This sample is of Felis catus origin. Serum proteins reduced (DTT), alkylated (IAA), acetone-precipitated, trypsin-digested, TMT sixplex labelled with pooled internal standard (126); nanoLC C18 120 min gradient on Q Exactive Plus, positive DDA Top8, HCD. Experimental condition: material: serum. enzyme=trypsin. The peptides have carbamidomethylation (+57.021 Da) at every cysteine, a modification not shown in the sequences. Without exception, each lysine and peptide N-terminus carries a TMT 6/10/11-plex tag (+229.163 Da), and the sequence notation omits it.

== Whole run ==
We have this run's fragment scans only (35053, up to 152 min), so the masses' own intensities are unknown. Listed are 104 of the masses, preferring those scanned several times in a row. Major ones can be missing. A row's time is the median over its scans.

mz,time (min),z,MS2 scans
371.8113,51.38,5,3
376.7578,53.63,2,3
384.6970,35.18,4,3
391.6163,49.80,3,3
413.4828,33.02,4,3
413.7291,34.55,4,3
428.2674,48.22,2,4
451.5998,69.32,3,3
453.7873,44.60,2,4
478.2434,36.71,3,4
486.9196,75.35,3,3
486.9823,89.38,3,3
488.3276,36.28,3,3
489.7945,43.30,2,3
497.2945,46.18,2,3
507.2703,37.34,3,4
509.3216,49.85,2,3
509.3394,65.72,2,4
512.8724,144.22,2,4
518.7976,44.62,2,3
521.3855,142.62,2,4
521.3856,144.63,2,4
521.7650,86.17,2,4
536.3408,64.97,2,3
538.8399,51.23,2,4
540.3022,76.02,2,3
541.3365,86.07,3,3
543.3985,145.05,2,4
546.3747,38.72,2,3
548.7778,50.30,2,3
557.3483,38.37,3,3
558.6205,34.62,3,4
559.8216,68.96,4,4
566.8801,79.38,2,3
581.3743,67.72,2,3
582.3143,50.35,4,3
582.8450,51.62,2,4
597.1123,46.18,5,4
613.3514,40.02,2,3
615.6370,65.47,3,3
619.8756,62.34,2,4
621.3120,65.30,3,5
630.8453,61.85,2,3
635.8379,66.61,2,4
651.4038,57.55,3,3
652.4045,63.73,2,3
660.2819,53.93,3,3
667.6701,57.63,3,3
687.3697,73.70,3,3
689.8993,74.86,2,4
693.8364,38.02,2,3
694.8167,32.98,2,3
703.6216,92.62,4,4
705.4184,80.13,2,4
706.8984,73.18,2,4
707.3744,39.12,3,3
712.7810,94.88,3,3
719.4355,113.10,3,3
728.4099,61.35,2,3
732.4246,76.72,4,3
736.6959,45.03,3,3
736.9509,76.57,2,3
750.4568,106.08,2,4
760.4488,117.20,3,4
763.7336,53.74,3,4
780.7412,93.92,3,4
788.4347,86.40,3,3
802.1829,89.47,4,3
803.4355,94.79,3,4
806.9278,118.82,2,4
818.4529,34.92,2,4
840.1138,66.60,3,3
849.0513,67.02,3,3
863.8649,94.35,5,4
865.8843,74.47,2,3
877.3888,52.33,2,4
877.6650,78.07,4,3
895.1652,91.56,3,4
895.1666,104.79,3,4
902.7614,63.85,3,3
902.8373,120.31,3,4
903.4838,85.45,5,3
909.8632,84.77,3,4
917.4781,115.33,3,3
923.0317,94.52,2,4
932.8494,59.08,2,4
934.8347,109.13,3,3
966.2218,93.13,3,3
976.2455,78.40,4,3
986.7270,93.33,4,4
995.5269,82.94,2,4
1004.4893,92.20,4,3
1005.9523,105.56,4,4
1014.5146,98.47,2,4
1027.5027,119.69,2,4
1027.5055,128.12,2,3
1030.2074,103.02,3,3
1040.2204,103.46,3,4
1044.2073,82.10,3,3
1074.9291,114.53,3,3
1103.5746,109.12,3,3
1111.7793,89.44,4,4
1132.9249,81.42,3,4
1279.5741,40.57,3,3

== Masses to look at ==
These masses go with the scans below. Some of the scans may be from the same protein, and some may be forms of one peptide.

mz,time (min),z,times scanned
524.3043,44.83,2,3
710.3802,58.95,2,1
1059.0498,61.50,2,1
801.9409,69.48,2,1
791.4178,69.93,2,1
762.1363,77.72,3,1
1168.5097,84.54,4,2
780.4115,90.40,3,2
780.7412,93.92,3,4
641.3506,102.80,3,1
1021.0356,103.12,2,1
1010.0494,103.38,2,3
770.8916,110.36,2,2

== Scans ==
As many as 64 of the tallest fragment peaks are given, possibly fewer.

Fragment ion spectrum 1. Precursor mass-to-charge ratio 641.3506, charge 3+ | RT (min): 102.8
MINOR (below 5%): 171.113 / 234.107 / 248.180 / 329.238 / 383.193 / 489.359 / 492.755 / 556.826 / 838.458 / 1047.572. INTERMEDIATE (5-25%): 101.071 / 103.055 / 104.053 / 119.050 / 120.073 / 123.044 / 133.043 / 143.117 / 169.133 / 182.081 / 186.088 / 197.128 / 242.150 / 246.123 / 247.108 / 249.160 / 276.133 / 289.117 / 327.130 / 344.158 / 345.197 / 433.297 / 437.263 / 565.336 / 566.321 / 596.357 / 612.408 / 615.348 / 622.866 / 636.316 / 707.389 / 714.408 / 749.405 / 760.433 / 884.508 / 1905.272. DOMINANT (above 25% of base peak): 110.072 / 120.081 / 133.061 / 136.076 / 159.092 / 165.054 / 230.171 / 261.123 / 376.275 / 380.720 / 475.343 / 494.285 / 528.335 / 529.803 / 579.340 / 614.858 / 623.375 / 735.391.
Peptide call: VFFHLNAVALGDGGLY
Confidence: 99%
Protein: Ig-like domain-containing protein (A1BG, A0ABI8APP3)
Annotated peaks: {"imm(H)": 110.072, "imm(F)": 120.081, "imm(Y)": 136.076, "int AV-CO": 143.117, "int AV": 171.113, "y1": 182.081, "int NA": 186.088, "whole tag": 230.171, "int AVA": 242.150, "b1": 329.238, "b4^2": 380.720, "b5^2": 437.263, "b6^2": 494.285, "b7^2": 529.803, "b8^2": 579.340, "b9^2": 614.858, "b3": 623.375, "b4": 760.433}

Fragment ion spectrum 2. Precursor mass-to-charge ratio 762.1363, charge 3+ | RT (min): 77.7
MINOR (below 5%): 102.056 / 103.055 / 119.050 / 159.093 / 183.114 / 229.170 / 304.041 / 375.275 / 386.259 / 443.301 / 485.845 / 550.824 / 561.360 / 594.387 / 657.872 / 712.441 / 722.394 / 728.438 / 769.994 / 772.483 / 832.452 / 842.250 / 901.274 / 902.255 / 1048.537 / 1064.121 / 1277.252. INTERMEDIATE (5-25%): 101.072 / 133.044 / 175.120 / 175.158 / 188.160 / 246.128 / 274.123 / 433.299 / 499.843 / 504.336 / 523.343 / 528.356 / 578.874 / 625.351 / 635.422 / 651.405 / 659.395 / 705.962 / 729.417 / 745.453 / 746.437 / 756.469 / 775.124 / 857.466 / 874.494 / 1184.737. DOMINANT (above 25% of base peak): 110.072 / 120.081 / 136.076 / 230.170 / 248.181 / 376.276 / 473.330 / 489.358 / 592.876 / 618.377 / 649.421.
Peptide call: KLGQLGELIQQGGQK
Confidence: 99%
Protein: Cathelicidin antimicrobial peptide C-terminal domain-containing protein (CAMP, A0ABI8AQL2)
Annotated peaks: {"imm(Q)": 101.072, "imm(E)": 102.056, "whole tag": 230.170, "y1": 376.276, "b4^2": 443.301, "b5^2": 499.843, "y2": 504.336, "b6^2": 528.356, "y3": 561.360, "b7^2": 592.876, "y4": 618.377, "b8^2": 649.421, "b9^2": 705.962, "y5-NH3": 729.417, "y5": 746.437, "prec-NH3^3": 756.469, "b10^2": 769.994, "y6-NH3": 857.466, "y6": 874.494, "b7": 1184.737}

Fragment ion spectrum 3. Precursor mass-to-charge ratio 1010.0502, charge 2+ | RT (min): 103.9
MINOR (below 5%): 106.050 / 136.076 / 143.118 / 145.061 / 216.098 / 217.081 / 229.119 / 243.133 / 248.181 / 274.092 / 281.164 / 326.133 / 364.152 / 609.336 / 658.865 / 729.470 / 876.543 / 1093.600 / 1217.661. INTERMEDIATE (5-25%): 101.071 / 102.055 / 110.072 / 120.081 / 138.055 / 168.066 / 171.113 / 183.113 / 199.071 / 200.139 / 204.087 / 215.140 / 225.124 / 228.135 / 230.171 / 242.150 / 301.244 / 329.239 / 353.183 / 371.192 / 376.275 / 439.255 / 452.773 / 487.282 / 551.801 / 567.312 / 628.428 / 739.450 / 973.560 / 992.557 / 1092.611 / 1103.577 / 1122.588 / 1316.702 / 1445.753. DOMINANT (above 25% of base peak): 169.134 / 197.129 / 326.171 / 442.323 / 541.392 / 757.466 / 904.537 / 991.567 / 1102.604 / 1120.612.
Peptide call: VLVSEFSEPVELQVAGS
Confidence: 99%
Protein: Ig-like domain-containing protein (A1BG, A0ABI8APP3)
Annotated peaks: {"imm(Q)": 101.071, "imm(E)": 102.055, "y1": 106.050, "imm(F)": 120.081, "int VA-CO": 143.118, "y2-H2O": 145.061, "int PV-CO": 169.134, "int VA": 171.113, "int PV": 197.129, "int SE-H2O": 199.071, "int QV-CO": 200.139, "int EL-CO": 215.140, "y3-H2O": 216.098, "int SE": 217.081, "int EL-H2O": 225.124, "int QV": 228.135, "int VE": 229.119, "whole tag": 230.171, "int LQ": 242.150, "int EL": 243.133, "a1": 301.244, "int EPV": 326.171, "b1": 329.239, "int ELQ-H2O": 353.183, "int SEF": 364.152, "int ELQ": 371.192, "int PVEL": 439.255, "b2": 442.323, "b3": 541.392, "int PVELQ": 567.312, "b4": 628.428, "a5": 729.470, "b5-H2O": 739.450, "b5": 757.466, "a6": 876.543, "b6": 904.537, "b7-H2O": 973.560, "b7": 991.567, "a8": 1092.611, "b8-H2O": 1102.604, "b8": 1120.612, "b9": 1217.661}

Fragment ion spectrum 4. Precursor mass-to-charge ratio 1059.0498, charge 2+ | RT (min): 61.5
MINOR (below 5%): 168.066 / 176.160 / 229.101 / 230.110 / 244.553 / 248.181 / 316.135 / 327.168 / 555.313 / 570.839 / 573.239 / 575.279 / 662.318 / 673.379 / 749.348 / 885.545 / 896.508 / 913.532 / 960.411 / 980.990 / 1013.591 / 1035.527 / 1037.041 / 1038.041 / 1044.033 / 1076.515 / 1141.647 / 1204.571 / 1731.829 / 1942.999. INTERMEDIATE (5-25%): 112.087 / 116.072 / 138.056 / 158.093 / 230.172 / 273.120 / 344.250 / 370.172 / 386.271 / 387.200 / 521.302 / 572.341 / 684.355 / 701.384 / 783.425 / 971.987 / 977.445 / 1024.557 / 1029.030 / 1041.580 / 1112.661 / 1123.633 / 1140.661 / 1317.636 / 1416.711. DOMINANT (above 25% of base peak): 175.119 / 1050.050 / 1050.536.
Peptide call: RGEEVLQVPMSSTSPDR
Confidence: 99%
Protein: Ig-like domain-containing protein (A1BG, A0ABI8APP3)
Annotated peaks: {"imm(R-NH3)": 112.087, "y1-NH3": 158.093, "y1": 175.119, "int PM": 229.101, "whole tag": 230.172, "y2-NH3": 273.120, "int PMS": 316.135, "y3-NH3": 370.172, "b1": 386.271, "y3": 387.200, "b3-NH3": 555.313, "b8^2": 570.839, "b3": 572.341, "y5": 575.279, "y6": 662.318, "b4-NH3": 684.355, "b4": 701.384, "y7": 749.348, "b5-NH3": 783.425, "a6": 885.545, "b6-NH3": 896.508, "b6": 913.532, "y9-NH3": 960.411, "b16^2": 971.987, "y9": 977.445, "b7-NH3": 1024.557, "b7": 1041.580, "prec-H2O^2": 1050.050, "prec-NH3^2": 1050.536, "y10": 1076.515, "a8": 1112.661, "b8-NH3": 1123.633, "b8": 1140.661, "y11": 1204.571, "y12": 1317.636, "y13": 1416.711, "y16": 1731.829, "b16": 1942.999}

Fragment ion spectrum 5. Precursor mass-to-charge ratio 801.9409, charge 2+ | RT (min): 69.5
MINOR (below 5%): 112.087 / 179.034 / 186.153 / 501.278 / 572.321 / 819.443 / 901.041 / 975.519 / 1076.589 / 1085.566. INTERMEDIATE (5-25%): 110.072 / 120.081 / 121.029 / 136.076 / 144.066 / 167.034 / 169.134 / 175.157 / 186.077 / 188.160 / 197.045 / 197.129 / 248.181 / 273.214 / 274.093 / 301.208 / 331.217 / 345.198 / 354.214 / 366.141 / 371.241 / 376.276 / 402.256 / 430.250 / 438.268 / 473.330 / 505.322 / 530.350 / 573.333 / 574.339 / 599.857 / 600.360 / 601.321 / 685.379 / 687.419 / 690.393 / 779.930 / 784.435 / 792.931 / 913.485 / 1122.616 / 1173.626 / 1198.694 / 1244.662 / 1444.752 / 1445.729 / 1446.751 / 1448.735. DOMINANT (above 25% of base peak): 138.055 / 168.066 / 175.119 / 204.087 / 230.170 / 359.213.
Peptide call: EAPTGVEATFPVR
Confidence: 99%
Protein: Ig-like domain-containing protein (A1BG, A0ABI8APP3)
Annotated peaks: {"imm(R-NH3)": 112.087, "imm(F)": 120.081, "y1": 175.119, "whole tag": 230.170, "a1": 331.217, "y3-NH3": 354.214, "b1": 359.213, "y3": 371.241, "a2": 402.256, "b2": 430.250, "y4-NH3": 501.278, "b5": 685.379, "y6": 690.393, "b6": 784.435, "prec-H2O^2": 792.931, "y7": 819.443, "b7": 913.485, "y9": 975.519, "b9": 1085.566, "y11": 1173.626, "y12": 1244.662}

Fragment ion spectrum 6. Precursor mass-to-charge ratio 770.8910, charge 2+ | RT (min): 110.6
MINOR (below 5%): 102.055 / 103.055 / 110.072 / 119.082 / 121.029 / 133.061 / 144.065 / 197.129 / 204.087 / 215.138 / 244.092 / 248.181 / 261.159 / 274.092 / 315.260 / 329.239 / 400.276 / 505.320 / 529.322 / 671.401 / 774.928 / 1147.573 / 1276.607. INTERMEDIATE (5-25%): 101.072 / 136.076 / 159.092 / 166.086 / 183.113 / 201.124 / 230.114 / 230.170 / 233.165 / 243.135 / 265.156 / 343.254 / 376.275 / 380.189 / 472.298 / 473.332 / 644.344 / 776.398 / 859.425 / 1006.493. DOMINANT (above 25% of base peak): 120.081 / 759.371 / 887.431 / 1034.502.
Peptide call: LEGDDQFLEVF
Confidence: 99%
Protein: Ig-like domain-containing protein (A1BG, A0ABI8APP3)
Annotated peaks: {"imm(Q)": 101.072, "imm(E)": 102.055, "imm(F)": 120.081, "y1": 166.086, "int LE-CO": 215.138, "whole tag": 230.170, "int FL-CO": 233.165, "int LE": 243.135, "int DQ": 244.092, "int FL": 261.159, "y2": 265.156, "a1": 315.260, "b1": 343.254, "b2": 472.298, "b3": 529.322, "b4": 644.344, "b5": 759.371, "b6": 887.431, "b7": 1034.502, "b8": 1147.573}

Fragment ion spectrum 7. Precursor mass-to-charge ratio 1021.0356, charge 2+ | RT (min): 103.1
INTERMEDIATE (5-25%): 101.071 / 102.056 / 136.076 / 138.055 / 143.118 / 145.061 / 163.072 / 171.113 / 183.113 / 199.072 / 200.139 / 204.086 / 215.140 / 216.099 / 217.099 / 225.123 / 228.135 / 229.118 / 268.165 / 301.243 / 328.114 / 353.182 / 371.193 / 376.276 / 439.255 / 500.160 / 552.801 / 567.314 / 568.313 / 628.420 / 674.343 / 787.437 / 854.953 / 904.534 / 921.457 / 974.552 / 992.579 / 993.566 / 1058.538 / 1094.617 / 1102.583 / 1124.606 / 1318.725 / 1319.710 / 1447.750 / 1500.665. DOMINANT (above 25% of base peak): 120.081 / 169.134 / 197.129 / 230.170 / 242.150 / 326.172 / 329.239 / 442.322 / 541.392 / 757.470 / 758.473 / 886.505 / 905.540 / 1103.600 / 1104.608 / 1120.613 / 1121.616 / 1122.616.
Against scan 3, this peptide measures about 21.97 Da heavier. Recurring here: scan 3's b1, b2, b3, b4, b5, b6 and b8.
Peptide call: VLVSEFSEPVELQVAGS + a sodium ion in place of a proton (+21.982 Da) (site open)
Confidence: 90%
Protein: Ig-like domain-containing protein (A1BG, A0ABI8APP3)
Annotated peaks: {"imm(Q)": 101.071, "imm(E)": 102.056, "imm(F)": 120.081, "y2-H2O": 145.061, "y2": 163.072, "y3-H2O": 216.099, "int VAG": 228.135, "whole tag": 230.170, "a1": 301.243, "int EPV": 326.172, "b1": 329.239, "b2": 442.322, "b3": 541.392, "b4": 628.420, "b5": 757.470, "b6": 904.534, "y9": 921.457, "b8-H2O": 1102.583, "b8": 1120.613, "y14": 1500.665}

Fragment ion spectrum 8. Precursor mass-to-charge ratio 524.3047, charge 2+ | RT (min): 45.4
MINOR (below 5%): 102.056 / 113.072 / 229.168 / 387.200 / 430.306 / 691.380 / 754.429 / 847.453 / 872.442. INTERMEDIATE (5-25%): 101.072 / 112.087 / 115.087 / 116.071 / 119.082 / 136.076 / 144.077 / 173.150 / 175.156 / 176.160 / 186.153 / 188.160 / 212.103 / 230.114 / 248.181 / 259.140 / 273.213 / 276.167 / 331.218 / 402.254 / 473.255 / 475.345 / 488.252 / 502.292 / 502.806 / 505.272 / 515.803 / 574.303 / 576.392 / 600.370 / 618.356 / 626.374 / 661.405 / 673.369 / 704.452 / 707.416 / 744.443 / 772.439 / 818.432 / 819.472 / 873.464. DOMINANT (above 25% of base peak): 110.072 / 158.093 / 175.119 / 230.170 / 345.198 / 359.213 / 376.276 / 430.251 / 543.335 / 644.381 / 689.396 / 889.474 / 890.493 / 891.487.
Peptide call: EALTQTR
Confidence: 99%
Protein: Ig-like domain-containing protein (A1BG, A0ABI8APP3)
Annotated peaks: {"imm(Q)": 101.072, "imm(E)": 102.056, "imm(R-NH3)": 112.087, "y1-NH3": 158.093, "y1": 175.119, "whole tag": 230.170, "y2-NH3": 259.140, "y2": 276.167, "a1": 331.218, "y6^2": 345.198, "b1": 359.213, "y3-NH3": 387.200, "a2": 402.254, "b2": 430.251, "y4-NH3": 488.252, "y4": 505.272, "b3": 543.335, "y5": 618.356, "b4-H2O": 626.374, "b4": 644.381, "y6": 689.396, "a5": 744.443, "b5-H2O": 754.429, "b5": 772.439}

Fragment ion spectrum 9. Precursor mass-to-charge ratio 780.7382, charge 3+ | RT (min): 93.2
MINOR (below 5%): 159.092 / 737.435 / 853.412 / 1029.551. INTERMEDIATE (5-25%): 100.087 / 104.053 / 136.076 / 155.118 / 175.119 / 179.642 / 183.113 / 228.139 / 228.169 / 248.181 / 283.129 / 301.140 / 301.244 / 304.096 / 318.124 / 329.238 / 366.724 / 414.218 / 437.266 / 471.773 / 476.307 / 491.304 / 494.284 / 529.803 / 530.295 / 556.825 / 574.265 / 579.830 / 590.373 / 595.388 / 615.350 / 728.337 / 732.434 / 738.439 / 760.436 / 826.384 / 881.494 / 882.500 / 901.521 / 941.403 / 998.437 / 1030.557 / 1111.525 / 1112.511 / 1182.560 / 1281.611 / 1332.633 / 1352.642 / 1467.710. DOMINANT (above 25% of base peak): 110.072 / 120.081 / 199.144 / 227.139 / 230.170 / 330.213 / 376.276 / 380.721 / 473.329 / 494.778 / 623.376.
Relative to scan 1, the neutral mass is about 418.16 Da heavier. Recurring here: scan 1's b1, b3, b4, b4^2 and b5^2.
Peptide call: VFFHLN(deam)AVALGDGGLYTCR
Confidence: 98%
Protein: Ig-like domain-containing protein (A1BG, A0ABI8APP3)
Annotated peaks: {"imm(H)": 110.072, "imm(F)": 120.081, "imm(Y)": 136.076, "y1": 175.119, "whole tag": 230.170, "a1": 301.244, "y2-NH3": 318.124, "b1": 329.238, "b4^2": 380.721, "b5^2": 437.266, "b2": 476.307, "b6^2": 494.778, "b7^2": 530.295, "b8^2": 579.830, "a3": 595.388, "b9^2": 615.350, "b3": 623.376, "b4": 760.436, "y7": 826.384, "y9": 998.437, "y10": 1111.525, "y11": 1182.560}

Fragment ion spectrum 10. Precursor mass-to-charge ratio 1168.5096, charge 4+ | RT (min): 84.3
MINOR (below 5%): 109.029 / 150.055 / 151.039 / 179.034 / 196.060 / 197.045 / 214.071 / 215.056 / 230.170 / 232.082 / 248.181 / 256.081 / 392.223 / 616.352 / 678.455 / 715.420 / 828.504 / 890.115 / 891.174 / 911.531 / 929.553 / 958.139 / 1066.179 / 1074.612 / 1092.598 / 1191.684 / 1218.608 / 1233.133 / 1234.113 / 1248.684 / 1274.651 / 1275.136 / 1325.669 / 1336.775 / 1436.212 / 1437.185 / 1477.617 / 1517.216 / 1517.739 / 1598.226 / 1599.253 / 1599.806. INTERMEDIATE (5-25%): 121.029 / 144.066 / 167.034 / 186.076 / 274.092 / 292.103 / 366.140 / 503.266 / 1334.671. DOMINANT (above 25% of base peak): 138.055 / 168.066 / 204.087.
Peptide call: SADLVLTYVGPQHVGN(HexNAc4Hex5NeuAc2)YSCR picked at isotope +1
Confidence: 90%
Protein: Ig-like domain-containing protein (A1BG, A0ABI8APP3)
Annotated peaks: {"HexNAc fragment": 138.055, "HexNAc fragment": 144.066, "HexNAc-2H2O": 168.066, "HexNAc-H2O": 186.076, "HexNAc": 204.087, "whole tag": 230.170, "NeuAc-H2O": 274.092, "NeuAc": 292.103, "HexHexNAc": 366.140, "b3": 503.266, "b4": 616.352, "b5": 715.420, "b6": 828.504, "Y1^3": 890.115, "b7": 929.553, "b8-H2O": 1074.612, "b9": 1191.684, "Y0^2": 1233.133, "Y1^2": 1334.671, "Y2^2": 1436.212}

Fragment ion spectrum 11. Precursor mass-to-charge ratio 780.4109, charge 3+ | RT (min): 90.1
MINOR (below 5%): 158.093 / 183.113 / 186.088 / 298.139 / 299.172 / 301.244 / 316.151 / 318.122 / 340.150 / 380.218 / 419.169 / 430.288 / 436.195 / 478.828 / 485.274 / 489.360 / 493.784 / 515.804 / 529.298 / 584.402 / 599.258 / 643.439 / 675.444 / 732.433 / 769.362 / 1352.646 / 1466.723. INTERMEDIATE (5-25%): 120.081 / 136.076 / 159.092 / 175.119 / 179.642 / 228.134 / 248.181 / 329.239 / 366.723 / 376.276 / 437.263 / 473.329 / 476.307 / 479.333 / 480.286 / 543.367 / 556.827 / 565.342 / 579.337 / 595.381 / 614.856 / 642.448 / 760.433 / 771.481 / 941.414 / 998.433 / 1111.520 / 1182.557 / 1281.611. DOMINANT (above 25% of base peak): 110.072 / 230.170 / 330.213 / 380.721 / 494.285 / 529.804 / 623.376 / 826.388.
Relative to scan 9, the neutral mass is about 0.98 Da lighter. Shared peaks include scan 9's b4, b4^2, b5^2, y1, y7, y9, y10 and y11. Moved by the same mass, divided by the ion's charge: scan 9's b6^2 to 494.285, b7^2 to 529.804, b8^2 to 579.337, b9^2 to 614.856.
Peptide call: VFFHLNAVALGDGGLYTCR
Confidence: 99%
Protein: Ig-like domain-containing protein (A1BG, A0ABI8APP3)
Annotated peaks: {"imm(H)": 110.072, "imm(F)": 120.081, "imm(Y)": 136.076, "y1-NH3": 158.093, "y1": 175.119, "int NA": 186.088, "int LN": 228.134, "whole tag": 230.170, "int LNA": 299.172, "a1": 301.244, "y2-NH3": 318.122, "b1": 329.239, "b4^2": 380.721, "y3-NH3": 419.169, "y3": 436.195, "b5^2": 437.263, "b2": 476.307, "b6-H2O^2": 485.274, "b6^2": 494.285, "b7^2": 529.804, "b8^2": 579.337, "a3": 595.381, "y4": 599.258, "b9^2": 614.856, "b3": 623.376, "b4": 760.433, "y6": 769.362, "y7": 826.388, "y8": 941.414, "y9": 998.433, "y10": 1111.520, "y11": 1182.557}

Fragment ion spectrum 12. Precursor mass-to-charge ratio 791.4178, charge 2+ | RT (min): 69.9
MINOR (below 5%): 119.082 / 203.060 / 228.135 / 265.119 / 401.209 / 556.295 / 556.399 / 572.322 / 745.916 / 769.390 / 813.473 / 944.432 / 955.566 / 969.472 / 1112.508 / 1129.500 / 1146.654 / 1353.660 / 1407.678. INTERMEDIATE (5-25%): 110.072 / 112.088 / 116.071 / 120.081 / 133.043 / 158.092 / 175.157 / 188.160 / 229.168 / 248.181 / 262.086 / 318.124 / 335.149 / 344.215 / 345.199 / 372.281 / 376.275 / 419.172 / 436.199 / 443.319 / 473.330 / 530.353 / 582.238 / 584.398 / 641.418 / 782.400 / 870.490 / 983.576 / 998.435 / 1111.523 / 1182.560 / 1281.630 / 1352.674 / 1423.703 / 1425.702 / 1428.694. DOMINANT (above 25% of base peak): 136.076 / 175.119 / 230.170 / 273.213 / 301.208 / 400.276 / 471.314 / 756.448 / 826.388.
Relative to scan 11, this peptide measures about 757.39 Da lighter. Shared peaks include that scan's y1, y3, y7, y9, y10 and y11.
Peptide call: AVALGDGGLYTCR
Confidence: 99%
Protein: Ig-like domain-containing protein (A1BG, A0ABI8APP3)
Annotated peaks: {"imm(R-NH3)": 112.088, "imm(C(cam))": 133.043, "imm(Y)": 136.076, "y1-NH3": 158.092, "y1": 175.119, "int GGL": 228.135, "whole tag": 230.170, "int TC": 262.086, "int YT": 265.119, "a1": 273.213, "b1": 301.208, "y2-NH3": 318.124, "y2": 335.149, "a2": 372.281, "b2": 400.276, "y3-NH3": 419.172, "y3": 436.199, "a3": 443.319, "b3": 471.314, "a4": 556.399, "y4-NH3": 582.238, "b4": 584.398, "b5": 641.418, "b6": 756.448, "b7": 813.473, "y7": 826.388, "b8": 870.490, "b9": 983.576, "y9": 998.435, "y10": 1111.523, "y11": 1182.560, "y12": 1281.630}

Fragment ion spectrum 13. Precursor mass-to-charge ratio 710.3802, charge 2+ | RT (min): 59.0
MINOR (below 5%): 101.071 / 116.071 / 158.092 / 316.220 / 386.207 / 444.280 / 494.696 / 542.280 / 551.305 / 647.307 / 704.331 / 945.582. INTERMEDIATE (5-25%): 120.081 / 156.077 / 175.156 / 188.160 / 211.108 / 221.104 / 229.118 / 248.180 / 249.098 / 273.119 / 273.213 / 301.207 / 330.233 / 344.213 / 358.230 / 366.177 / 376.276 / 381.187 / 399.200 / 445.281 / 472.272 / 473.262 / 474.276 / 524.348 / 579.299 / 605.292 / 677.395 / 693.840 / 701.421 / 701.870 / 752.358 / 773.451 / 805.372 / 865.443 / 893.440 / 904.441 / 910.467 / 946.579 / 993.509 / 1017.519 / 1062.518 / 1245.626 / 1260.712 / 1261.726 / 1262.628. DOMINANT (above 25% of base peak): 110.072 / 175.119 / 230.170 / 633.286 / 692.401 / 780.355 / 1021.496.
Peptide call: QCEGTVILDR
Confidence: 99%
Protein: Cathelicidin antimicrobial peptide C-terminal domain-containing protein (CAMP, A0ABI8AQL2)
Annotated peaks: {"imm(Q)": 101.071, "y1-NH3": 158.092, "y1": 175.119, "whole tag": 230.170, "y2-NH3": 273.119, "a1": 330.233, "b1": 358.230, "y3-NH3": 386.207, "b3": 647.307, "prec-NH3^2": 701.870, "b4": 704.331, "y7": 773.451, "b5": 805.372, "b6": 904.441, "b7": 1017.519, "y9": 1062.518, "b9": 1245.626}

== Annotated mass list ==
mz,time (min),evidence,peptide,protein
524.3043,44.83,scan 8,EALTQTR,A1BG
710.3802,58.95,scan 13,QCEGTVILDR,CAMP
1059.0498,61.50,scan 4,RGEEVLQVPMSSTSPDR,A1BG
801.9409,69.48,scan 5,EAPTGVEATFPVR,A1BG
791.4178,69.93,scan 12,AVALGDGGLYTCR,A1BG
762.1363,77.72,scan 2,KLGQLGELIQQGGQK,CAMP
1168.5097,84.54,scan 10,SADLVLTYVGPQHVGN(HexNAc4Hex5NeuAc2)YSCR picked at isotope +1,A1BG
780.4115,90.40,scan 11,VFFHLNAVALGDGGLYTCR,A1BG
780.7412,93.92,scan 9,VFFHLN(deam)AVALGDGGLYTCR,A1BG
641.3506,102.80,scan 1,VFFHLNAVALGDGGLY,A1BG
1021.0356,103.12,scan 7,VLVSEFSEPVELQVAGS with a sodium ion in place of a proton (+21.982 Da) (unlocalised),A1BG
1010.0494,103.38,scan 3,VLVSEFSEPVELQVAGS,A1BG
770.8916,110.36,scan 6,LEGDDQFLEVF,A1BG

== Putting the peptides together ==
- Scans 1, 3, 4, 5, 6, 7, 8, 9, 10, 11 and 12: 9 peptides of Ig-like domain-containing protein (A1BG, A0ABI8APP3). These scans cover residues 155-178, 249-284, 449-455, 460-479 and 487-503 of its 503 residues.
- Scans 2 and 13: 2 peptides of Cathelicidin antimicrobial peptide C-terminal domain-containing protein (CAMP, A0ABI8AQL2). These scans cover residues 139-148 and 165-179 of its 204 residues.